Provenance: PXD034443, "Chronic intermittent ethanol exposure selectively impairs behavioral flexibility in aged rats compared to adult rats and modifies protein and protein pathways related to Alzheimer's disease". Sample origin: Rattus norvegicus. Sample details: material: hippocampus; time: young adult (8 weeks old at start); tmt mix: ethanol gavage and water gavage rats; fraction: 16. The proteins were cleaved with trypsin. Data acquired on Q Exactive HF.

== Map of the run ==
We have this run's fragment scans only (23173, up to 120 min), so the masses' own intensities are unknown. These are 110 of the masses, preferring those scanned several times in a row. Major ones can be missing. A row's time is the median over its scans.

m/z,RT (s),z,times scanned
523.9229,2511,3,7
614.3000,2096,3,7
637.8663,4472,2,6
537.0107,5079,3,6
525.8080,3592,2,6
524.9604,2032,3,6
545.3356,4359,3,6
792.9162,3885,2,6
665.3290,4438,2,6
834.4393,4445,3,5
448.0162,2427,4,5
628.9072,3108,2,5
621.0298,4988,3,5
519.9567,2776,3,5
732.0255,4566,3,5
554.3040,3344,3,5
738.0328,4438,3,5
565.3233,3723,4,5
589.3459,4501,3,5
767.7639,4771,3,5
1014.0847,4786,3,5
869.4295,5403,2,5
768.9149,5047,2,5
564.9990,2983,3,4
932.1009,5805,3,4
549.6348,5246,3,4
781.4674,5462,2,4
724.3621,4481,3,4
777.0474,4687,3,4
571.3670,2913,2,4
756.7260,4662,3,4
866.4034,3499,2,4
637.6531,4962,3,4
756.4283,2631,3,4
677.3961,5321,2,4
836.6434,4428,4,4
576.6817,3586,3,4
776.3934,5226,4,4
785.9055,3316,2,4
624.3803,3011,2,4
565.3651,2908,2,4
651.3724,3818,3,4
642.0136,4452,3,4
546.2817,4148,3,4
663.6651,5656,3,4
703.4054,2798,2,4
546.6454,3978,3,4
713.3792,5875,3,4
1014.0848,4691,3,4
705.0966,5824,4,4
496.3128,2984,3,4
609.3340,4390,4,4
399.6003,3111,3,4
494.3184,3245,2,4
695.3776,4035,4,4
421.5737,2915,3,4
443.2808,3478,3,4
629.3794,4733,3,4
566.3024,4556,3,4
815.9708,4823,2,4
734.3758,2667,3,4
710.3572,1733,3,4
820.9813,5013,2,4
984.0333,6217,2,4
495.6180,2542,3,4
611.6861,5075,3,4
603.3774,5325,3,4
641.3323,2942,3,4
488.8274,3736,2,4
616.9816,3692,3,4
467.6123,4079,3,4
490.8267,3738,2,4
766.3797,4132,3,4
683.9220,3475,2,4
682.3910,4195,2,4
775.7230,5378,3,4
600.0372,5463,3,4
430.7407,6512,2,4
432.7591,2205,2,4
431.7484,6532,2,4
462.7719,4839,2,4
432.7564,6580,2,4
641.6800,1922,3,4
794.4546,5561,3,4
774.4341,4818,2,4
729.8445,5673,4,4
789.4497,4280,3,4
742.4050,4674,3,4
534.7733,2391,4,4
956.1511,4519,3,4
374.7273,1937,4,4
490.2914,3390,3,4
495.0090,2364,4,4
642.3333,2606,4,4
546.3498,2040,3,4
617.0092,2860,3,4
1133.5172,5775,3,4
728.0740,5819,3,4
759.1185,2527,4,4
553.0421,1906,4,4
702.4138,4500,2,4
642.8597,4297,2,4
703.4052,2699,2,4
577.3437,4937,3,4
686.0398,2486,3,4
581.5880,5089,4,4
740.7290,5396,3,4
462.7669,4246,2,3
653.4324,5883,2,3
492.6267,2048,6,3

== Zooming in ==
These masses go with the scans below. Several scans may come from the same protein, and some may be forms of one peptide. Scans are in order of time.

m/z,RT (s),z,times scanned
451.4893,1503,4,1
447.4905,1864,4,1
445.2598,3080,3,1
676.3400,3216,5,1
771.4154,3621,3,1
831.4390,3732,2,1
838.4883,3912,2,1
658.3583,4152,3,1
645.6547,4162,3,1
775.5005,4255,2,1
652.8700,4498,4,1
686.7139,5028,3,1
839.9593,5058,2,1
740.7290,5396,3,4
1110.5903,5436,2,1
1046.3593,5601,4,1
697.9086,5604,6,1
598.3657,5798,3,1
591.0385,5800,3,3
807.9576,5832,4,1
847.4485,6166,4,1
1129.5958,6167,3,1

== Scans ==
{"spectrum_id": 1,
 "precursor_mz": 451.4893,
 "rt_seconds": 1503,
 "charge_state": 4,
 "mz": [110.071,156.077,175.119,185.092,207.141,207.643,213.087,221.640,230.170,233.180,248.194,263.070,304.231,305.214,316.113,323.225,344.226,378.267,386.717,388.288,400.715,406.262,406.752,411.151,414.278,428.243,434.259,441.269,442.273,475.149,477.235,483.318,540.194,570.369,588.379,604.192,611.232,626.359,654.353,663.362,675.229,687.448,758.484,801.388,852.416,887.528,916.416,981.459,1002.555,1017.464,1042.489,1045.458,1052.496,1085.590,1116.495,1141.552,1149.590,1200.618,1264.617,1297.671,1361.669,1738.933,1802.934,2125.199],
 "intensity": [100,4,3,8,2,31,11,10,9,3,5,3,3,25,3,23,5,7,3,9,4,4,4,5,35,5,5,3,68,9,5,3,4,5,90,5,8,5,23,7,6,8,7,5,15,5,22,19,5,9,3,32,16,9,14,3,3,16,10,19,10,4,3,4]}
First choice: [TMTpro]-HPDM[Oxidation]DEAVHK[TMTpro] (confident, 99%)
From: SH3 and multiple ankyrin repeat domains protein 1 (Shank1, Q9WV48)
Fragment assignments: 110.07 -> imm. H | 588.38 -> y2 | 442.27 -> b1 | 414.28 -> a1 | 1045.46 -> b6 | 305.21 -> whole tag | 654.35 -> b3 | 916.42 -> b5 | 981.46 -> b6-64 | 1297.67 -> y9-64 | 1052.50 -> b7-64 | 1200.62 -> y8-64 | 852.42 -> b5-64 | 1116.50 -> b7 | 213.09 -> int(PD) | 1264.62 -> y8 | 221.64 -> b1^2 | 1361.67 -> y9 | 1017.46 -> a6 | 1085.59 -> y7-64 | 475.15 -> int(PDM[Oxidation]D) | 185.09 -> int(PD-28) | 687.45 -> y3 | 758.48 -> y4 | 675.23 -> int(PDM[Oxidation]DEA) | 887.53 -> y5 | 1002.56 -> y6 | 344.23 -> y3^2 | 604.19 -> int(PDM[Oxidation]DE) | 801.39 -> b4 | 570.37 -> y2-18 | 626.36 -> a3 | 1149.59 -> y7 | 316.11 -> int(DEA) | 263.07 -> int(DM[Oxidation]) | 1802.93 -> precursor

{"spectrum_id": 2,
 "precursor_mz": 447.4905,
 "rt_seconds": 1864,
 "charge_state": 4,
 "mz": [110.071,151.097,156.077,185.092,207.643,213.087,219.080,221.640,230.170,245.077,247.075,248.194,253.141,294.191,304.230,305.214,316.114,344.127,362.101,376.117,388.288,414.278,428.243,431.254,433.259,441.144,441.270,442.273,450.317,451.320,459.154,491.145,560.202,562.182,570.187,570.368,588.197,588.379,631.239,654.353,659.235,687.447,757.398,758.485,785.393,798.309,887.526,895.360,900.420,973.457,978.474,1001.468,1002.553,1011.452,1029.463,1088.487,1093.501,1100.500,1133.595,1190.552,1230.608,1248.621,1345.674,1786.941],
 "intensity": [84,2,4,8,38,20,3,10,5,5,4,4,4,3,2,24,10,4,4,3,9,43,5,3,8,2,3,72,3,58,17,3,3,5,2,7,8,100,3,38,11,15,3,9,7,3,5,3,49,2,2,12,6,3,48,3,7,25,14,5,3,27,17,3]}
Against scan 1, this peptide measures about 16.00 Da lighter. The peaks in common include scan 1's b1, b1^2, b3, y2, y3, y4, y5 and y6. Shifted by that mass: that scan's b4 to 785.39, b5 to 900.42, b6 to 1029.46, b7 to 1100.50, y7 to 1133.60.
First choice: [TMTpro]-HPDMDEAVHK[TMTpro] (confident, 99%)
From: SH3 and multiple ankyrin repeat domains protein 1 (Shank1, Q9WV48)
Fragment assignments: 588.38 -> y2 | 110.07 -> imm. H | 442.27 -> b1 | 451.32 -> y1 | 900.42 -> b5 | 1029.46 -> b6 | 414.28 -> a1 | 654.35 -> b3 | 1248.62 -> y8 | 1100.50 -> b7 | 305.21 -> whole tag | 213.09 -> int(PD) | 459.15 -> int(PDMD) | 1345.67 -> y9 | 687.45 -> y3 | 1133.60 -> y7 | 1001.47 -> a6 | 659.24 -> int(PDMDEA) | 221.64 -> b1^2 | 316.11 -> int(DEA) | 758.49 -> y4 | 185.09 -> int(PD-28) | 588.20 -> int(PDMDE) | 570.37 -> y2-18 | 785.39 -> b4 | 1002.55 -> y6 | 245.08 -> int(DE) | 887.53 -> y5 | 344.13 -> int(PDM) | 247.08 -> int(DM) | 362.10 -> int(DMD) | 376.12 -> int(MDE) | 491.15 -> int(DMDE) | 757.40 -> a4 | 1230.61 -> y8-18 | 219.08 -> int(DM-28) | 1011.45 -> b6-18 | 1786.94 -> precursor

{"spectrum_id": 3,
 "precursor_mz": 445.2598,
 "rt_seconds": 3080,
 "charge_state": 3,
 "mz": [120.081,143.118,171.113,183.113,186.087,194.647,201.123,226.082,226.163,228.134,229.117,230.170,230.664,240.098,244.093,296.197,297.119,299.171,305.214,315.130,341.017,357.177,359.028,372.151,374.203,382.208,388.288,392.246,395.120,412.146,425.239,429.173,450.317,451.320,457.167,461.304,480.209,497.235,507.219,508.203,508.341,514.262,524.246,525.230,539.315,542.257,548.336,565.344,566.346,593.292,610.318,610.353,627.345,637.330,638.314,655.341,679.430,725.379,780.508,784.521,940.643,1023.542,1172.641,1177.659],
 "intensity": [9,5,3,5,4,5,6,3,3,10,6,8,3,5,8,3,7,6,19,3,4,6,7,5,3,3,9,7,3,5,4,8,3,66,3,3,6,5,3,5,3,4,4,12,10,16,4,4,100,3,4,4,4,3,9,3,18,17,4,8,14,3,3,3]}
First choice: LNEQGLLDK[TMTpro] (confident, 99%)
From: Glutamate receptor 2 (Gria2, P19491) (or a close relative)
Fragment assignments: 566.35 -> y2 | 451.32 -> y1 | 305.21 -> whole tag | 679.43 -> y3 | 542.26 -> b5 | 525.23 -> b5-17 | 228.13 -> b2 | 638.31 -> b6-17 | 244.09 -> int(NE) | 429.17 -> int(NEQG) | 297.12 -> int(EQG-18) | 357.18 -> b3 | 201.12 -> int(LD-28) | 229.12 -> int(LD) | 299.17 -> int(QGL) | 143.12 -> int(GL-28) | 372.15 -> int(NEQ) | 548.34 -> y2-18 | 627.35 -> a6 | 514.26 -> a5 | 186.09 -> int(QG) | 524.25 -> b5-18 | 315.13 -> int(EQG) | 637.33 -> b6-18 | 655.34 -> b6 | 226.16 -> y1^2 | 226.08 -> int(NE-18) | 171.11 -> int(GL)

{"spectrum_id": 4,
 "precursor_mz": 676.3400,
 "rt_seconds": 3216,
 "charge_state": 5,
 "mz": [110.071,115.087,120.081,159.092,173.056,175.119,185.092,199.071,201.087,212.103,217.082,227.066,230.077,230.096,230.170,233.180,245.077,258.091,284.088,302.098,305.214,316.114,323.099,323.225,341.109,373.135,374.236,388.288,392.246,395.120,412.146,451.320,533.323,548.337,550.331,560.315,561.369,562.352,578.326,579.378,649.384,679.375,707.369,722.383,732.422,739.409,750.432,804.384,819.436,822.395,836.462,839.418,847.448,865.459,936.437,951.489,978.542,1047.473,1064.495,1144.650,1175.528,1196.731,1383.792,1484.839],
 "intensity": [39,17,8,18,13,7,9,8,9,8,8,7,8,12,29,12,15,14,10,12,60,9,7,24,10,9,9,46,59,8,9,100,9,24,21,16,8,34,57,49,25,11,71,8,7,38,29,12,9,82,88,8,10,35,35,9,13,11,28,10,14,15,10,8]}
First choice: [TMTpro]-SWEDNQQGDEALDTTK[TMTpro]DPC[Carbamidomethyl]QK[TMTpro] (confident, 99%)
From: SPARC/osteonectin, cwcv and kazal like domains proteoglycan 2 (Spock2, A0ABK0M3A9)
Fragment assignments: 451.32 -> y1 | 836.46 -> y4 | 822.40 -> b4 | 707.37 -> b3 | 305.21 -> whole tag | 392.25 -> b1 | 578.33 -> b2 | 579.38 -> y2 | 739.41 -> y3 | 936.44 -> b5 | 562.35 -> y2-17 | 750.43 -> int(DTTK[TMTpro]) | 1064.50 -> b6 | 649.38 -> int(TK[TMTpro]D) | 548.34 -> int(K[TMTpro]D) | 550.33 -> a2 | 159.09 -> imm. W | 560.32 -> b2-18 | 245.08 -> int(ED) | 1175.53 -> b7-17 | 258.09 -> int(PC[Carbamidomethyl]) | 173.06 -> int(GD) | 302.10 -> int(GDE) | 230.10 -> int(PC[Carbamidomethyl]-28) | 804.38 -> b4-18 | 679.38 -> a3 | 1047.47 -> b6-17 | 284.09 -> int(GDE-18) | 1383.79 -> y6 | 819.44 -> y4-17 | 201.09 -> int(EA) | 316.11 -> int(DEA) | 951.49 -> y5 | 373.14 -> int(GDEA) | 230.08 -> int(DN) | 722.38 -> y3-17 | 1484.84 -> y7 | 199.07 -> int(DT-18) | 561.37 -> y2-18 | 217.08 -> int(DT) | 227.07 -> int(ED-18)

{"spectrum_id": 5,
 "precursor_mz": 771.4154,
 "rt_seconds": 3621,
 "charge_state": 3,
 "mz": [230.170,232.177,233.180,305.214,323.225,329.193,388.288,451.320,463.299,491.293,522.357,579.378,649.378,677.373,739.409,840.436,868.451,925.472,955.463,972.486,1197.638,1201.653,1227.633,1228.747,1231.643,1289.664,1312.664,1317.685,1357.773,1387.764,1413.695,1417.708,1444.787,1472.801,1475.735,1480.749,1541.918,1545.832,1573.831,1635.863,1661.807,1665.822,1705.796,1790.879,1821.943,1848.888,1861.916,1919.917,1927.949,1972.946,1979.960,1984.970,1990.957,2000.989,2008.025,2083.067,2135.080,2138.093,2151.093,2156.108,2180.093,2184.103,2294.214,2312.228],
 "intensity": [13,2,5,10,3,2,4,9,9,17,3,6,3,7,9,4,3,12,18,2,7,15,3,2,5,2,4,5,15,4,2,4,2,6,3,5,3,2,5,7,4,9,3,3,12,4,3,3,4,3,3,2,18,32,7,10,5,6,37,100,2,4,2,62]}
First choice: [TMTpro]-WWYDK[TMTpro]GEC[Carbamidomethyl]GAK[TMTpro] (confident, 99%)
From: a variant or close relative of Glutamate receptor 2 (Gria2, P19491)
Fragment assignments: 2312.23 -> precursor | 955.46 -> b4 | 491.29 -> b1 | 1357.77 -> y7 | 1821.94 -> y10 | 925.47 -> y6 | 305.21 -> whole tag | 739.41 -> y4 | 451.32 -> y1 | 463.30 -> a1 | 1635.86 -> y9 | 677.37 -> b2 | 579.38 -> y3 | 1472.80 -> y8 | 1573.83 -> b7 | 840.44 -> b3 | 1387.76 -> b5 | 1861.92 -> b10 | 649.38 -> a2 | 1790.88 -> b9 | 868.45 -> y5 | 522.36 -> y2 | 1444.79 -> b6 | 1545.83 -> a7

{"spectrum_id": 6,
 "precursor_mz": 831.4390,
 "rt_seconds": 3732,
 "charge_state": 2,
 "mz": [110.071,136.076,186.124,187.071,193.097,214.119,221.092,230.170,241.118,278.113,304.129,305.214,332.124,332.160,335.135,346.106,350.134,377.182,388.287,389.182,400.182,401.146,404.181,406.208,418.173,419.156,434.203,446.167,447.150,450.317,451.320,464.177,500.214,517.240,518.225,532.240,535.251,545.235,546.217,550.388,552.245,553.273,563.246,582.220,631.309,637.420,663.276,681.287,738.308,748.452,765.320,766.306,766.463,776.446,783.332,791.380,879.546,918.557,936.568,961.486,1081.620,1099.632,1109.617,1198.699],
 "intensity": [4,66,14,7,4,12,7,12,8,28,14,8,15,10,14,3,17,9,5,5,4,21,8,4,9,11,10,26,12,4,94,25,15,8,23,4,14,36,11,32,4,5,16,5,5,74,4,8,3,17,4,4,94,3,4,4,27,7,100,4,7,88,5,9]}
First choice: EGYNVYGIESVK[TMTpro] (confident, 99%)
From: Glutamate receptor 2 (Gria2, P19491)
Fragment assignments: 936.57 -> y6 | 766.46 -> y4 | 451.32 -> y1 | 1099.63 -> y7 | 637.42 -> y3 | 136.08 -> imm. Y | 545.24 -> b5-18 | 550.39 -> y2 | 278.11 -> int(YN) | 879.55 -> y5 | 446.17 -> b4-18 | 464.18 -> b4 | 748.45 -> y4-18 | 350.13 -> b3 | 563.25 -> b5 | 332.12 -> b3-18 | 335.14 -> int(GYN) | 186.12 -> int(NV-28) | 535.25 -> a5 | 447.15 -> b4-17 | 214.12 -> int(NV) | 546.22 -> b5-17 | 434.20 -> int(GYNV) | 1198.70 -> y8 | 377.18 -> int(YNV) | 305.21 -> whole tag | 187.07 -> b2 | 1081.62 -> y7-18 | 221.09 -> int(GY) | 918.56 -> y6-18 | 193.10 -> int(GY-28) | 783.33 -> b7 | 766.31 -> b7-17 | 765.32 -> b7-18

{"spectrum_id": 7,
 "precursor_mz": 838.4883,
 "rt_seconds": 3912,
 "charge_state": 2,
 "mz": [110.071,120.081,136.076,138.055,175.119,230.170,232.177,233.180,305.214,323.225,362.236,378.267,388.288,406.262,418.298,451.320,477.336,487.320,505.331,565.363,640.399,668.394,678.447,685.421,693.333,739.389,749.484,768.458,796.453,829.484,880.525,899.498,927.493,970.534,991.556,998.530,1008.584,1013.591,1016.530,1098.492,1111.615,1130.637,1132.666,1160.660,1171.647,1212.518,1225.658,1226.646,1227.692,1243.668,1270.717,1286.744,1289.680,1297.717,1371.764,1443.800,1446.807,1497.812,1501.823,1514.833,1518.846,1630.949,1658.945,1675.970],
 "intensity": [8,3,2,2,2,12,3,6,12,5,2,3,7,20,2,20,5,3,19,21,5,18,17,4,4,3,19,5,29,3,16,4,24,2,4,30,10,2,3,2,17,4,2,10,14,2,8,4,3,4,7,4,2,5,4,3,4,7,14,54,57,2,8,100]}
First choice: [TMTpro]-TVYQMALNK[TMTpro] (confident, 99%)
From: SH3 and multiple ankyrin repeat domains protein 1 (Shank1, Q9WV48)
Fragment assignments: 1675.97 -> precursor | 998.53 -> b6 | 796.45 -> b4 | 927.49 -> b5 | 565.36 -> y2 | 451.32 -> y1 | 406.26 -> b1 | 749.48 -> y4 | 505.33 -> b2 | 668.39 -> b3 | 1111.62 -> b7 | 678.45 -> y3 | 880.53 -> y5 | 1171.65 -> y7 | 305.21 -> whole tag | 1008.58 -> y6 | 1225.66 -> b8 | 1270.72 -> y8 | 768.46 -> a4 | 477.34 -> a2 | 640.40 -> a3 | 991.56 -> y6-17 | 899.50 -> a5 | 487.32 -> b2-18 | 829.48 -> precursor-18^2 | 378.27 -> a1 | 970.53 -> a6 | 136.08 -> imm. Y

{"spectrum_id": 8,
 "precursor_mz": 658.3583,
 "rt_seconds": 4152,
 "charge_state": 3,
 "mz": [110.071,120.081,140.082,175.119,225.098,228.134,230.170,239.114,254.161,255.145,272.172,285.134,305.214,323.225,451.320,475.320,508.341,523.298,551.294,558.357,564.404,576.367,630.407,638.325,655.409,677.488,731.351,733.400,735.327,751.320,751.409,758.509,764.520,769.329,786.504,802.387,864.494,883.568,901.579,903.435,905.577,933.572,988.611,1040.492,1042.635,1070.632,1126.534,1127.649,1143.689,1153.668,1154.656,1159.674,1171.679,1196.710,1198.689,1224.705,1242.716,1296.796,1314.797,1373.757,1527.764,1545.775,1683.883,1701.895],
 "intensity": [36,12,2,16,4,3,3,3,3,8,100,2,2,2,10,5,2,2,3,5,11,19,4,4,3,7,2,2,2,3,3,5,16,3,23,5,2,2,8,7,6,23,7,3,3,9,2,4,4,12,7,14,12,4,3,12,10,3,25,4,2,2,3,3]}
First choice: [TMTpro]-GLTPLFHTAMVGGDPR (confident, 99%)
From: SH3 and multiple ankyrin repeat domains protein 1 (Shank1, Q9WV48)
Fragment assignments: 272.17 -> y2 | 110.07 -> imm. H | 933.57 -> b6 | 786.50 -> b5 | 576.37 -> b3 | 175.12 -> y1 | 1224.71 -> b9-18 | 1153.67 -> b8-18 | 1171.68 -> b8 | 120.08 -> imm. F | 1242.72 -> b9 | 1070.63 -> b7 | 255.15 -> y2-17 | 903.44 -> y9 | 905.58 -> a6 | 802.39 -> y8 | 558.36 -> b3-18 | 758.51 -> a5 | 475.32 -> b2 | 1373.76 -> b10 | 1143.69 -> a8 | 655.41 -> b4-18 | 1040.49 -> y10 | 1683.88 -> b14-18 | 239.11 -> int(HT) | 1701.90 -> b14 | 254.16 -> y2-18 | 1042.64 -> a7 | 731.35 -> y7 | 285.13 -> int(FH) | 305.21 -> whole tag

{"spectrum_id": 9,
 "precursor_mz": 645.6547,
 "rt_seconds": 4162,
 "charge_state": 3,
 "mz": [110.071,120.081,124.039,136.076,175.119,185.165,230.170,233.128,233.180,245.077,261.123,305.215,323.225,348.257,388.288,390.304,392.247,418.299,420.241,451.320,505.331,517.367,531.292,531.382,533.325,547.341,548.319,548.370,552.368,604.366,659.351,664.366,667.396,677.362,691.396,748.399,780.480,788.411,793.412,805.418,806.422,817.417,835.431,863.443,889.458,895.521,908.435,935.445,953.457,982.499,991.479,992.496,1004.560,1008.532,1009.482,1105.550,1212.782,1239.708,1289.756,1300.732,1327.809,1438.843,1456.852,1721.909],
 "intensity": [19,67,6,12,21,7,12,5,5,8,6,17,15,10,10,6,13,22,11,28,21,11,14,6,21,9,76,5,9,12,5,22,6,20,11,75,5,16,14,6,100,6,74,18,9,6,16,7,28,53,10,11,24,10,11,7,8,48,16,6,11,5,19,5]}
First choice: [TMTpro]-SIDEGM[Oxidation]FSAEPYLR (confident, 99%)
From: SH3 and multiple ankyrin repeat domains protein 1 (Shank1, Q9WV48)
Fragment assignments: 806.42 -> b5 | 548.32 -> y4 | 748.40 -> y6 | 835.43 -> y7 | 120.08 -> imm. F | 982.50 -> y8 | 953.46 -> b6 | 505.33 -> b2 | 175.12 -> y1 | 677.36 -> y5 | 305.22 -> whole tag | 788.41 -> b5-18 | 531.29 -> y4-17 | 392.25 -> b1 | 136.08 -> imm. Y | 889.46 -> b6-64 | 245.08 -> int(DE) | 935.45 -> b6-18 | 817.42 -> y7-18 | 261.12 -> int(PY) | 233.13 -> int(PY-28) | 659.35 -> y5-18

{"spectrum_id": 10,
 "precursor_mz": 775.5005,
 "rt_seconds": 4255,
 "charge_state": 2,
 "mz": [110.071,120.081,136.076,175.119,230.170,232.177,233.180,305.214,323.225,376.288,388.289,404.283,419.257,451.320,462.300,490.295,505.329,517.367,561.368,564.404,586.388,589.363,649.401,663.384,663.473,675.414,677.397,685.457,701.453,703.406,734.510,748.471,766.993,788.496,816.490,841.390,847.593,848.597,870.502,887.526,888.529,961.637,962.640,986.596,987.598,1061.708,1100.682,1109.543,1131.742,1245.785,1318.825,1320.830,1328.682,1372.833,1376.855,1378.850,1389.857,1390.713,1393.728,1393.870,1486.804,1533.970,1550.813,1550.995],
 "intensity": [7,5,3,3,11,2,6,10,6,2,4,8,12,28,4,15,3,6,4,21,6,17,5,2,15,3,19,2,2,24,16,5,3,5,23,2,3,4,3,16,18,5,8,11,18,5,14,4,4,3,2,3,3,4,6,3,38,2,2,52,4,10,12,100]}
First choice: [TMTpro]-NAVNLAVLK[TMTpro] (confident, 99%)
From: Glutamate receptor 2 (Gria2, P19491) (or a close relative)
Fragment assignments: 451.32 -> y1 | 703.41 -> b4 | 816.49 -> b5 | 564.40 -> y2 | 888.53 -> b6 13C | 589.36 -> b3 | 887.53 -> b6 | 734.51 -> y4 | 490.30 -> b2 | 663.47 -> y3 | 419.26 -> b1 | 986.60 -> b7 | 305.21 -> whole tag | 961.64 -> y6 | 788.50 -> a5 | 462.30 -> a2 | 561.37 -> a3 | 1131.74 -> y8 | 766.99 -> precursor-17^2 | 847.59 -> y5 | 675.41 -> a4 | 870.50 -> b6-17

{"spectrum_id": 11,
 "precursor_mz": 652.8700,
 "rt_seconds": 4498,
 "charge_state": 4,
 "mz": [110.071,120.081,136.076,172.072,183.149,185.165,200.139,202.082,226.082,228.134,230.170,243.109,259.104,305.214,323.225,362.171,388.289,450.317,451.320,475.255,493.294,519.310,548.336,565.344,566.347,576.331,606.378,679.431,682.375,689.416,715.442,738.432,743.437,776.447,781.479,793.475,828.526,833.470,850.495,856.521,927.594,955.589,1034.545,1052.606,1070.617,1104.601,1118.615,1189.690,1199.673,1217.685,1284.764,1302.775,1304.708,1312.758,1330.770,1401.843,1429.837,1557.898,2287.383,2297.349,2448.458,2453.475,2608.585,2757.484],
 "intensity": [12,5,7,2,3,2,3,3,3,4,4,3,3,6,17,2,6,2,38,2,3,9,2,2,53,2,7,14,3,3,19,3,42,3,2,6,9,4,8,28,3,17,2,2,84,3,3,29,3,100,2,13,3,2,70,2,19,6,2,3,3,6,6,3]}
First choice: [TMTpro]-TSLHIVDFLVQNSGNLDK[TMTpro] (confident, 99%)
From: ArfGAP with SH3 domain, ankyrin repeat and PH domain 2 (Asap2, A0A8I6GLF1)
Fragment assignments: 1217.69 -> b8 | 1070.62 -> b7 | 1330.77 -> b9 | 566.35 -> y2 | 743.44 -> b4 | 451.32 -> y1 | 1189.69 -> a8 | 856.52 -> b5 | 1429.84 -> b10 | 715.44 -> a4 | 955.59 -> b6 | 679.43 -> y3 | 1302.78 -> a9 | 110.07 -> imm. H | 828.53 -> a5 | 850.50 -> y5 | 606.38 -> b3 | 305.21 -> whole tag | 1557.90 -> b11 | 793.48 -> y4 | 120.08 -> imm. F | 833.47 -> y5-17 | 228.13 -> int(VQ) | 243.11 -> int(QN) | 202.08 -> int(NS) | 200.14 -> int(VQ-28) | 259.10 -> int(NSG) | 1199.67 -> b8-18 | 927.59 -> a6 | 493.29 -> b2 | 776.45 -> y4-17 | 172.07 -> int(GN) | 1034.55 -> y7-17 | 475.26 -> int(IVDF) | 1401.84 -> a10 | 362.17 -> int(VDF) | 1312.76 -> b9-18 | 1052.61 -> b7-18 | 548.34 -> y2-18

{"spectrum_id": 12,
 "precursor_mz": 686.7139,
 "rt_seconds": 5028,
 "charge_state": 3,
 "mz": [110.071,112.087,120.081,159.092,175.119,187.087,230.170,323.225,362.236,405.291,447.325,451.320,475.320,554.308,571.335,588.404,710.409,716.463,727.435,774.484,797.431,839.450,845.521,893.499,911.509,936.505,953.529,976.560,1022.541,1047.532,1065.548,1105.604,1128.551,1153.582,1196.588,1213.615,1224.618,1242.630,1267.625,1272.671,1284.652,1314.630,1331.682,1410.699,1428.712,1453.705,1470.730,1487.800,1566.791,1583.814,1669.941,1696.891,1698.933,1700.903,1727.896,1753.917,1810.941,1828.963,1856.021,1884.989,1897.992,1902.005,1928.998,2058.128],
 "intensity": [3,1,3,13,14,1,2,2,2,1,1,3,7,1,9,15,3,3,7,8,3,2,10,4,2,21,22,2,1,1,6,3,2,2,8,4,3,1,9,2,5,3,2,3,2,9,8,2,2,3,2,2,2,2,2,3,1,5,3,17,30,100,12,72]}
First choice: [TMTpro]-GLIWAMEPERPLWR (confident, 99%)
From: Acyl-coenzyme A thioesterase 2, mitochondrial (Acot2, O55171)
Fragment assignments: 2058.13 -> precursor | 953.53 -> y7 | 936.51 -> y7-17 | 588.40 -> b3 | 175.12 -> y1 | 159.09 -> imm. W | 845.52 -> b5 | 571.34 -> y4 | 1267.63 -> y10-17 | 1453.71 -> y11-17 | 774.48 -> b4 | 1470.73 -> y11 | 1196.59 -> y9-17 | 727.44 -> y5 | 475.32 -> b2 | 1065.55 -> y8-17 | 1284.65 -> y10 | 1213.62 -> y9 | 1105.60 -> b7 | 1583.81 -> y12 | 710.41 -> y5-17 | 1566.79 -> y12-17 | 976.56 -> b6 | 1696.89 -> y13 | 839.45 -> y6-17 | 362.24 -> b1 | 1487.80 -> b10 | 554.31 -> y4-17 | 112.09 -> imm. R-17 | 447.33 -> a2

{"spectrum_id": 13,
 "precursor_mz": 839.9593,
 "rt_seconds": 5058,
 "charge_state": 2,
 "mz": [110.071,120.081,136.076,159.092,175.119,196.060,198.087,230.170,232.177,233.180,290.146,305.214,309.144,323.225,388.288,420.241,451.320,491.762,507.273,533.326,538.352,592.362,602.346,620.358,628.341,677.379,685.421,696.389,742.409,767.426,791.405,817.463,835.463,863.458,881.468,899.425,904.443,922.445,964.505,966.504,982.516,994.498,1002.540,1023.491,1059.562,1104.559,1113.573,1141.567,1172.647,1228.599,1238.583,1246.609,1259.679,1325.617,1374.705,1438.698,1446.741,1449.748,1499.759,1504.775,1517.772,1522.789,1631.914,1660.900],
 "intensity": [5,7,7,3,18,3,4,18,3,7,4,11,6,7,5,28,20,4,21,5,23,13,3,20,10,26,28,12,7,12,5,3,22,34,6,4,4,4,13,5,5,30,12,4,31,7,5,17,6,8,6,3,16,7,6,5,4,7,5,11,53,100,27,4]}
First choice: [TMTpro]-DSIGWMFSK[TMTpro] (confident, 99%)
From: SPARC/osteonectin, cwcv and kazal like domains proteoglycan 2 (Spock2, A0ABK0M3A9)
Fragment assignments: 863.46 -> b5 | 1059.56 -> y6 | 994.50 -> b6 | 685.42 -> y3 | 420.24 -> b1 | 677.38 -> b4 | 538.35 -> y2 | 835.46 -> a5 | 507.27 -> b2 | 620.36 -> b3 | 451.32 -> y1 | 1141.57 -> b7 | 1259.68 -> y8 | 592.36 -> a3 | 1002.54 -> y5 | 305.21 -> whole tag | 1228.60 -> b8 | 120.08 -> imm. F | 1172.65 -> y7 | 1113.57 -> a7 | 966.50 -> a6 | 159.09 -> imm. W | 602.35 -> b3-18
Likely interfering peptide: [TMTpro]-DLYANTVLSGGTTMYPGIADR, 3+, precursor 840.43. Ions: 175.12 -> y1 | 290.15 -> y2 | 533.33 -> b2 | 628.34 -> y6 | 696.39 -> b3 | 767.43 -> b4 | 791.41 -> y7 | 881.47 -> b5 | 922.45 -> y8 | 982.52 -> b6 | 1023.49 -> y9 | 1238.58 -> y12 | 1325.62 -> y13 | 1438.70 -> y14

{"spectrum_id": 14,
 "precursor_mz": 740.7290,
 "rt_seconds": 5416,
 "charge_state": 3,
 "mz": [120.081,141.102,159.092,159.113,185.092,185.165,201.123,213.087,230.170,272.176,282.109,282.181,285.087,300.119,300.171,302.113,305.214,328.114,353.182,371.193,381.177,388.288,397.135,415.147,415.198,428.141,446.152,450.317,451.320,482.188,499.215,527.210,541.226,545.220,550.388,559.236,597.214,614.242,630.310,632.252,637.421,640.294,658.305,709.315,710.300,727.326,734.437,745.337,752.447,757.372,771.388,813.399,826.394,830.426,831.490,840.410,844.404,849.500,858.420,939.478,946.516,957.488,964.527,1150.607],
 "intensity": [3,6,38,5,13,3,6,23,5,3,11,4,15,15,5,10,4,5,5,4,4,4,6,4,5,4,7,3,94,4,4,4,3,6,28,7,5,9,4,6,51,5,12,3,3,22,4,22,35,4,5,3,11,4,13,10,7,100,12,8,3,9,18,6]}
First choice: ISVGSDADLVIWDPDSVK[TMTpro] (confident, 99%)
From: Dihydropyrimidinase-related protein 2 (Dpysl2, P47942)
Fragment assignments: 849.50 -> y5 | 451.32 -> y1 | 637.42 -> y3 | 159.09 -> imm. W | 752.45 -> y4 | 550.39 -> y2 | 213.09 -> int(DP) | 727.33 -> b8-18 | 745.34 -> b8 | 964.53 -> y6 | 300.12 -> int(PDS) | 831.49 -> y5-18 | 185.09 -> int(DP-28) | 858.42 -> b9 | 282.11 -> int(PDS-18) | 840.41 -> b9-18 | 302.11 -> int(WD) | 957.49 -> b10 | 939.48 -> b10-18 | 1150.61 -> y7 | 201.12 -> b2 | 415.20 -> int(IWD) | 328.11 -> int(DPD) | 300.17 -> int(IW) | 734.44 -> y4-18 | 630.31 -> b7 | 305.21 -> whole tag | 830.43 -> a9 | 282.18 -> b3-18 | 415.15 -> int(DPDS) | 272.18 -> int(IW-28) | 946.52 -> y6-18

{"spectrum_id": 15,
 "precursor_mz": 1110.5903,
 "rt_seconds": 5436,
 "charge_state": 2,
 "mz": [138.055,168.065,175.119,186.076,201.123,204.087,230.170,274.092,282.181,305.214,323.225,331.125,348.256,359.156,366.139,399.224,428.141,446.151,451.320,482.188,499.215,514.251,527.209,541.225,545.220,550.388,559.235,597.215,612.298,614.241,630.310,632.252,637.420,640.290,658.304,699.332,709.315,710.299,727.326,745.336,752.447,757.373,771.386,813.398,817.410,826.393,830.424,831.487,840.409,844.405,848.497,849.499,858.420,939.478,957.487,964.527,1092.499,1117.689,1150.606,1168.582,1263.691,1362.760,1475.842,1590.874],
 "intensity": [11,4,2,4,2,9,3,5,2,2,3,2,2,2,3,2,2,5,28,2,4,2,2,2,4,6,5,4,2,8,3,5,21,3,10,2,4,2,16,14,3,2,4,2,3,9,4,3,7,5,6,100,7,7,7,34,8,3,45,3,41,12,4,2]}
The same neutral mass as scan 14, in a different charge state and at about the same time. Recurring here: scan 14's b10, y1, y2, y3, y4, y5, y6 and y7.
First choice: ISVGSDADLVIWDPDSVK[TMTpro] (confident, 99%)
From: Dihydropyrimidinase-related protein 2 (Dpysl2, P47942)
Fragment assignments: 849.50 -> y5 | 1150.61 -> y7 | 1263.69 -> y8 | 964.53 -> y6 | 451.32 -> y1 | 637.42 -> y3 | 727.33 -> b8-18 | 745.34 -> b8 | 1362.76 -> y9 | 939.48 -> b10-18 | 858.42 -> b9 | 840.41 -> b9-18 | 957.49 -> b10 | 550.39 -> y2 | 1475.84 -> y10 | 830.42 -> a9 | 752.45 -> y4 | 630.31 -> b7 | 831.49 -> y5-18 | 201.12 -> b2 | 1590.87 -> y11 | 305.21 -> whole tag | 282.18 -> b3-18 | 399.22 -> int(ADLV) | 359.16 -> int(VGSD) | 612.30 -> b7-18 | 331.13 -> int(GSDA)

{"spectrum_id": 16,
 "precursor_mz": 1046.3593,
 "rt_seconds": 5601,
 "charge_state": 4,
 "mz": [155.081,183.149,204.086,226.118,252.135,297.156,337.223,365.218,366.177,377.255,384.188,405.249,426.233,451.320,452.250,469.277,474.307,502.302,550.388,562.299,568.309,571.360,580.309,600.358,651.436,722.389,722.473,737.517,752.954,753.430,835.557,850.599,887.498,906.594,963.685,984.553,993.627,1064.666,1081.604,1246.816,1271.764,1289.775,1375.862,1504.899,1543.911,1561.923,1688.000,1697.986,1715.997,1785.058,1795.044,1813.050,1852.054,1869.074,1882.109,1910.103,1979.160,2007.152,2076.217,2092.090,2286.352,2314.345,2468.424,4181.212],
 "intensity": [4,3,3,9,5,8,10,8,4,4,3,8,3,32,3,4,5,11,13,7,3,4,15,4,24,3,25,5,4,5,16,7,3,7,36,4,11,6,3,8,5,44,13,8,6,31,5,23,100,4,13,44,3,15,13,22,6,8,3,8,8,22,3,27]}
First choice: [TMTpro]-K[TMTpro]LLPWEEGPGPPPPPLPGPLSQPQASALATVK[TMTpro] (confident, 99%)
From: SH3 and multiple ankyrin repeat domains protein 1 (Shank1, Q9WV48)
Fragment assignments: 1716.00 -> b10 | 1289.78 -> y10 | 1813.05 -> b11 | 963.69 -> b3 | 451.32 -> y1 | 1561.92 -> b8 | 722.47 -> y4 | 651.44 -> y3 | 1697.99 -> b10-18 | 1910.10 -> b12 | 2314.35 -> b16 | 835.56 -> y5 | 580.31 -> int(PGPLSQ) | 1869.07 -> y16 | 550.39 -> y2 | 1795.04 -> b11-18 | 1882.11 -> a12 | 1375.86 -> b6 | 502.30 -> int(PPPPL) | 993.63 -> y7 | 226.12 -> int(QP) | 405.25 -> int(PPPL) | 1504.90 -> b7 | 1246.82 -> b5 | 2007.15 -> b13 | 365.22 -> int(PLPG) | 297.16 -> int(PQA) | 2286.35 -> a16 | 906.59 -> y6 | 850.60 -> b2 | 1979.16 -> a13 | 1064.67 -> y8 | 1543.91 -> b8-18 | 1688.00 -> a10 | 1271.76 -> y10-18 | 252.14 -> int(PGP) | 737.52 -> b1 | 1785.06 -> a11 | 155.08 -> int(GP) | 752.95 -> b7^2 | 1852.05 -> y16-17 | 452.25 -> int(PGPLS) | 568.31 -> int(PQASAL) | 384.19 -> int(PQAS) | 2468.42 -> b18 | 426.23 -> int(PLSQ)

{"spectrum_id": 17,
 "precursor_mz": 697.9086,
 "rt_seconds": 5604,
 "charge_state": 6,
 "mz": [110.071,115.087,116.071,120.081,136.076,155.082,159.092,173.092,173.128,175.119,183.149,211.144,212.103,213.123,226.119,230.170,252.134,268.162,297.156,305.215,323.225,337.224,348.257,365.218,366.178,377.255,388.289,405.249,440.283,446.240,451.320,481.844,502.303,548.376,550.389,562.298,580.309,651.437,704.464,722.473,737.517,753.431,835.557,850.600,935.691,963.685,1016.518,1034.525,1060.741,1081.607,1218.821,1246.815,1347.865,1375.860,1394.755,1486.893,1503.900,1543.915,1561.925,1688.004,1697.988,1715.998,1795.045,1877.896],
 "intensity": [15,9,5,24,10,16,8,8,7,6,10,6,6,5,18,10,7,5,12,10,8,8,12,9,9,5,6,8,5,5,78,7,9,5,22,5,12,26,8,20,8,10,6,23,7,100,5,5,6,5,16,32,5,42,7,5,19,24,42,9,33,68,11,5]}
Same neutral mass as scan 16, in a different charge state and at about the same time. The peaks in common include scan 16's b6, b8, b10, y1, y2, y3, y4 and y5.
First choice: [TMTpro]-K[TMTpro]LLPWEEGPGPPPPPLPGPLSQPQASALATVK[TMTpro] (probable, 90%)
From: SH3 and multiple ankyrin repeat domains protein 1 (Shank1, Q9WV48)
Fragment assignments: 963.69 -> b3 | 451.32 -> y1 | 1716.00 -> b10 | 1375.86 -> b6 | 1561.93 -> b8 | 1697.99 -> b10-18 | 1246.82 -> b5 | 651.44 -> y3 | 1543.92 -> b8-18 | 850.60 -> b2 | 550.39 -> y2 | 722.47 -> y4 | 226.12 -> int(QP) | 155.08 -> int(GP) | 1218.82 -> a5 | 580.31 -> int(PGPLSQ) | 297.16 -> int(PQA) | 1795.05 -> b11-18 | 183.15 -> int(LP-28) | 305.22 -> whole tag | 502.30 -> int(PPPPL) | 365.22 -> int(PLPG) | 1688.00 -> a10 | 405.25 -> int(PPPL) | 737.52 -> b1 | 704.46 -> y4-18 | 159.09 -> imm. W | 173.09 -> int(AT) | 252.13 -> int(PGP) | 935.69 -> a3 | 835.56 -> y5 | 1060.74 -> b4 | 212.10 -> int(GPG) | 211.14 -> int(LP) | 1486.89 -> b7-18 | 446.24 -> int(PGPPP) | 1347.87 -> a6

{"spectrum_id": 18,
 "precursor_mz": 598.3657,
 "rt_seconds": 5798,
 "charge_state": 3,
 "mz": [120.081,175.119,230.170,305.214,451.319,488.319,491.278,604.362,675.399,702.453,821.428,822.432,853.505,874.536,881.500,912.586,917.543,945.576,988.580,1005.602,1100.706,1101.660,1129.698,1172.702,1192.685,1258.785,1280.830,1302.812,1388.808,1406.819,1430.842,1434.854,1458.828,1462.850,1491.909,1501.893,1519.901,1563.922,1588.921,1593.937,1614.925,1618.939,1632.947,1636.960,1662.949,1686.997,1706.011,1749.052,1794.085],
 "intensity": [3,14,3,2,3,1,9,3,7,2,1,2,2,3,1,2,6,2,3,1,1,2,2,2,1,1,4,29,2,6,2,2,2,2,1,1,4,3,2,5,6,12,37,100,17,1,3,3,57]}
First choice: no peptide assigned

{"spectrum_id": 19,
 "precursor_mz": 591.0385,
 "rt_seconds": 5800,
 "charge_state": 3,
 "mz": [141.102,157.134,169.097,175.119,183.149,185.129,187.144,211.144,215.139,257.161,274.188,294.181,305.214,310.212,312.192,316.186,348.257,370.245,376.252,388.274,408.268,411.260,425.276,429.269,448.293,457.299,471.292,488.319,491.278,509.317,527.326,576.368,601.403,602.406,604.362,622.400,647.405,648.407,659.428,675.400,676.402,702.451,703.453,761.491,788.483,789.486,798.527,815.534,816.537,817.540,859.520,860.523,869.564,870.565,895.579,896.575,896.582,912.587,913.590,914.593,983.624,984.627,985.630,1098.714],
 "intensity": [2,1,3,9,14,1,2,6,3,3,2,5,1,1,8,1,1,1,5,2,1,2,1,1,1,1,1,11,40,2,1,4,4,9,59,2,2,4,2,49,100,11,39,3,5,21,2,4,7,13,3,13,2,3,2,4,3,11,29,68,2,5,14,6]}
First choice: [TMTpro]-ADIAIAPLTITLVR (confident, 99%)
From: Glutamate receptor 2 (Gria2, P19491)
Fragment assignments: 604.36 -> b3 | 675.40 -> b4 | 491.28 -> b2 | 488.32 -> y4 | 912.59 -> y8 | 702.45 -> y6 | 175.12 -> y1 | 312.19 -> int(PLT) | 788.48 -> b5 | 294.18 -> int(PLT-18) | 376.25 -> b1 | 576.37 -> a3 | 601.40 -> y5 | 815.53 -> y7 | 257.16 -> y2-17 | 859.52 -> b6 | 647.41 -> a4 | 983.62 -> y9 | 274.19 -> y2 | 471.29 -> y4-17 | 316.19 -> int(TIT) | 348.26 -> a1 | 429.27 -> int(LTIT) | 370.25 -> y3-17 | 305.21 -> whole tag | 408.27 -> y7^2 | 425.28 -> int(PLTI)

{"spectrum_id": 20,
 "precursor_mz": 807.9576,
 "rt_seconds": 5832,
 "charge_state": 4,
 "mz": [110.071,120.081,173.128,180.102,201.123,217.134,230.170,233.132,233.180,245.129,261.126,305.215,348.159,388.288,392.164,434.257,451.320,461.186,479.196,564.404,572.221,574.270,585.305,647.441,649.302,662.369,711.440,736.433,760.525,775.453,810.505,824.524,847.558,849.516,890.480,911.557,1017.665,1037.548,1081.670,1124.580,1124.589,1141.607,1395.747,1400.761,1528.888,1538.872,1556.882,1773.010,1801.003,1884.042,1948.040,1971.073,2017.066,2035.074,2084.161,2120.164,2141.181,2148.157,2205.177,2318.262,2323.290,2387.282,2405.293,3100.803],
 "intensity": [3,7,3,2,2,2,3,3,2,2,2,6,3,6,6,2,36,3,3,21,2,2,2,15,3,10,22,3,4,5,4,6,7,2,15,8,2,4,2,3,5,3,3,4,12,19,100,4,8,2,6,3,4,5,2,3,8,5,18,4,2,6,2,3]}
First choice: [TMTpro]-EEVIDFSK[TMTpro]PFM[Oxidation]SLGISIM[Oxidation]IK[TMTpro] (confident, 99%)
From: Glutamate receptor 2 (Gria2, P19491) (or a close relative)
Fragment assignments: 1556.88 -> b8 | 451.32 -> y1 | 711.44 -> y3 | 564.40 -> y2 | 1538.87 -> b8-18 | 2205.18 -> b14 | 890.48 -> b5 | 647.44 -> y3-64 | 1528.89 -> a8 | 662.37 -> b3 | 911.56 -> y5 | 2141.18 -> b14-64 | 1801.00 -> b10 | 120.08 -> imm. F | 847.56 -> y5-64 | 1948.04 -> b11 | 824.52 -> y4 | 305.22 -> whole tag | 2387.28 -> b16-18 | 392.16 -> int(PFM[Oxidation]) | 775.45 -> b4 | 2035.07 -> b12 | 2148.16 -> b13 | 760.53 -> y4-64 | 1773.01 -> a10 | 1037.55 -> b6 | 2318.26 -> b15 | 2017.07 -> b12-18 | 1124.58 -> b7 | 479.20 -> int(PFM[Oxidation]S) | 348.16 -> int(M[Oxidation]SL) | 233.13 -> int(IM[Oxidation]-28) | 173.13 -> int(SL-28) | 649.30 -> int(PFM[Oxidation]SLG) | 1971.07 -> b12-64 | 2120.16 -> a13 | 1884.04 -> b11-64 | 1081.67 -> y7 | 2405.29 -> b16 | 434.26 -> b1 | 201.12 -> int(SL) | 245.13 -> int(PF) | 261.13 -> int(IM[Oxidation]) | 2084.16 -> b13-64 | 217.13 -> int(PF-28) | 1017.67 -> y7-64

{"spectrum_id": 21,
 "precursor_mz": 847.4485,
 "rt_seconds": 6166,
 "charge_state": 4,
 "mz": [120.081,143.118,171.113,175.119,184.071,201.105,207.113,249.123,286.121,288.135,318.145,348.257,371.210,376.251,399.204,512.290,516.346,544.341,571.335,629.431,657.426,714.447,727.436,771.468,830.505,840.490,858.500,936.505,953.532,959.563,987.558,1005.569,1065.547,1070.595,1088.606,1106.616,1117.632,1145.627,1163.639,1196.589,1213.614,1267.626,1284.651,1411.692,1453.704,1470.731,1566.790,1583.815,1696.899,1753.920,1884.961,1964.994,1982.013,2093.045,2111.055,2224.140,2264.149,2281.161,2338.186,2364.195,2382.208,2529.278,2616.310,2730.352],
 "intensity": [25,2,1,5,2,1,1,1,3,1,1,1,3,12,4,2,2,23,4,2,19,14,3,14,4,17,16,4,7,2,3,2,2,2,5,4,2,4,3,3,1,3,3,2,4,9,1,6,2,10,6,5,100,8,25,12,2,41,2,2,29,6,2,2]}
Relative to scan 12, the neutral mass is about 1328.65 Da heavier. The peaks in common include scan 12's y4, y5, y7, y9, y10, y11, y12 and y13.
First choice: [TMTpro]-APALGGSFTGLEPMGLIWAMEPERPLWR (confident, 99%)
From: Acyl-coenzyme A thioesterase 2, mitochondrial (Acot2, O55171)
Fragment assignments: 1982.01 -> y16 | 2281.16 -> y19 | 2382.21 -> y20 | 2111.06 -> y17 | 120.08 -> imm. F | 544.34 -> b3 | 657.43 -> b4 | 840.49 -> b7-18 | 858.50 -> b7 | 714.45 -> b5 | 771.47 -> b6 | 2224.14 -> y18 | 376.25 -> b1 | 1753.92 -> y14 | 1470.73 -> y11 | 2093.05 -> y17-18 | 953.53 -> y7 | 1884.96 -> y15 | 1583.82 -> y12 | 2529.28 -> y21 | 1088.61 -> b9-18 | 175.12 -> y1 | 1964.99 -> y16-17 | 1145.63 -> b10-18 | 399.20 -> int(PMGL) | 1453.70 -> y11-17 | 1106.62 -> b9 | 571.34 -> y4 | 936.51 -> y7-17 | 830.51 -> a7 | 987.56 -> b8-18 | 727.44 -> y5 | 1284.65 -> y10 | 1267.63 -> y10-17 | 1163.64 -> b10 | 371.21 -> int(IWA) | 286.12 -> int(PMG) | 1196.59 -> y9-17 | 1005.57 -> b8 | 1696.90 -> y13 | 2730.35 -> y24 | 512.29 -> int(PMGLI) | 143.12 -> int(LG-28) | 2364.20 -> y20-18 | 629.43 -> a4 | 1065.55 -> y8-17 | 2264.15 -> y19-17 | 516.35 -> a3 | 2616.31 -> y22 | 1213.61 -> y9 | 1566.79 -> y12-17 | 171.11 -> int(LG) | 249.12 -> int(FT) | 348.26 -> a1

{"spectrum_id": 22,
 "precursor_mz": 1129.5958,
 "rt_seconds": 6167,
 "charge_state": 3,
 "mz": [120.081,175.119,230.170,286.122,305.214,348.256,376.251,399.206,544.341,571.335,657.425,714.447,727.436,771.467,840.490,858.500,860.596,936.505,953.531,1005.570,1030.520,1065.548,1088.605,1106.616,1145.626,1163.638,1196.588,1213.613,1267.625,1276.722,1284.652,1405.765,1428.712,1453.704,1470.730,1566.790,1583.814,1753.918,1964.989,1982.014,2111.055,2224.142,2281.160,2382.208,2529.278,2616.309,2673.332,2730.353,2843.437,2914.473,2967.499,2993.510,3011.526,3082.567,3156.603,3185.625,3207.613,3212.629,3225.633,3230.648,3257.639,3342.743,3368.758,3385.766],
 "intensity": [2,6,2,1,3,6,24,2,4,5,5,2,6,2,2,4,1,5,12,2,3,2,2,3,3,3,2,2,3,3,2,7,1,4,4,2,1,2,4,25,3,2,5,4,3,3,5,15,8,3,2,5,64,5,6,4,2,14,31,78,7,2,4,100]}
Same neutral mass as scan 21, at another charge and at about the same time. Shared peaks include that scan's y16, y17, y18, y19, y20, y21, y22 and y24.
First choice: [TMTpro]-APALGGSFTGLEPMGLIWAMEPERPLWR (confident, 99%)
From: Acyl-coenzyme A thioesterase 2, mitochondrial (Acot2, O55171)
Fragment assignments: 3011.53 -> y27 | 1982.01 -> y16 | 376.25 -> b1 | 2730.35 -> y24 | 953.53 -> y7 | 2843.44 -> y25 | 1405.77 -> b12 | 348.26 -> a1 | 175.12 -> y1 | 727.44 -> y5 | 571.34 -> y4 | 2993.51 -> y27-18 | 936.51 -> y7-17 | 2281.16 -> y19 | 2673.33 -> y23 | 657.43 -> b4 | 544.34 -> b3 | 2382.21 -> y20 | 1453.70 -> y11-17 | 1470.73 -> y11 | 1964.99 -> y16-17 | 858.50 -> b7 | 2529.28 -> y21 | 2914.47 -> y26 | 1106.62 -> b9 | 1267.63 -> y10-17 | 2111.06 -> y17 | 305.21 -> whole tag | 1276.72 -> b11 | 1145.63 -> b10-18 | 2616.31 -> y22 | 1163.64 -> b10 | 1284.65 -> y10 | 1196.59 -> y9-17 | 771.47 -> b6 | 714.45 -> b5 | 1005.57 -> b8 | 1753.92 -> y14 | 840.49 -> b7-18 | 120.08 -> imm. F | 1566.79 -> y12-17 | 1065.55 -> y8-17 | 1213.61 -> y9 | 2224.14 -> y18 | 399.21 -> int(PMGL) | 1088.61 -> b9-18 | 286.12 -> int(PMG) | 1583.81 -> y12

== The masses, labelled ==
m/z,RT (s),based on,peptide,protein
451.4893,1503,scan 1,[TMTpro]-HPDM[Oxidation]DEAVHK[TMTpro],Shank1
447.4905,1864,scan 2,[TMTpro]-HPDMDEAVHK[TMTpro],Shank1
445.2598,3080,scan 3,LNEQGLLDK[TMTpro],Gria2 (or a close relative)
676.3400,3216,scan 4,[TMTpro]-SWEDNQQGDEALDTTK[TMTpro]DPC[Carbamidomethyl]QK[TMTpro],Spock2
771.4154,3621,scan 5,[TMTpro]-WWYDK[TMTpro]GEC[Carbamidomethyl]GAK[TMTpro],a variant or close relative of Gria2
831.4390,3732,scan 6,EGYNVYGIESVK[TMTpro],Gria2
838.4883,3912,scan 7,[TMTpro]-TVYQMALNK[TMTpro],Shank1
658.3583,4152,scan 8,[TMTpro]-GLTPLFHTAMVGGDPR,Shank1
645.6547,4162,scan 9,[TMTpro]-SIDEGM[Oxidation]FSAEPYLR,Shank1
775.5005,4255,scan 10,[TMTpro]-NAVNLAVLK[TMTpro],Gria2 (or a close relative)
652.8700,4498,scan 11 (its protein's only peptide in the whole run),[TMTpro]-TSLHIVDFLVQNSGNLDK[TMTpro],Asap2 (rests on one peptide)
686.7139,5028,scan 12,[TMTpro]-GLIWAMEPERPLWR,Acot2
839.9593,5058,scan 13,[TMTpro]-DSIGWMFSK[TMTpro],Spock2
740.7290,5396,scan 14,ISVGSDADLVIWDPDSVK[TMTpro],Dpysl2
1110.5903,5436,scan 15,ISVGSDADLVIWDPDSVK[TMTpro],Dpysl2
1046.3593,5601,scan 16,[TMTpro]-K[TMTpro]LLPWEEGPGPPPPPLPGPLSQPQASALATVK[TMTpro],Shank1
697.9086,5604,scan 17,[TMTpro]-K[TMTpro]LLPWEEGPGPPPPPLPGPLSQPQASALATVK[TMTpro],Shank1
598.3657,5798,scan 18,unassigned,-
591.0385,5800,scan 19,[TMTpro]-ADIAIAPLTITLVR,Gria2
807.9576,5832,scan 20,[TMTpro]-EEVIDFSK[TMTpro]PFM[Oxidation]SLGISIM[Oxidation]IK[TMTpro],Gria2 (or a close relative)
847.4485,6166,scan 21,[TMTpro]-APALGGSFTGLEPMGLIWAMEPERPLWR,Acot2
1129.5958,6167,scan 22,[TMTpro]-APALGGSFTGLEPMGLIWAMEPERPLWR,Acot2

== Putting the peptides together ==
- Scans 1, 2, 7, 8, 9, 16 and 17: 5 peptides of SH3 and multiple ankyrin repeat domains protein 1 (Shank1, Q9WV48). These scans cover residues 280-295, 759-768, 821-829, 1291-1304 and 1842-1873 of its 2167 residues.
- Scans 3, 5, 6, 10, 19 and 20: 6 peptides of Glutamate receptor 2 (Gria2, P19491) or of its close relatives.
- Scans 4 and 13: 2 peptides of SPARC/osteonectin, cwcv and kazal like domains proteoglycan 2 (Spock2, A0ABK0M3A9). These scans cover residues 72-92 and 247-255 of its 464 residues.
- Scans 12, 21 and 22: 2 peptides of Acyl-coenzyme A thioesterase 2, mitochondrial (Acot2, O55171). These scans cover residues 106-133 of its 453 residues.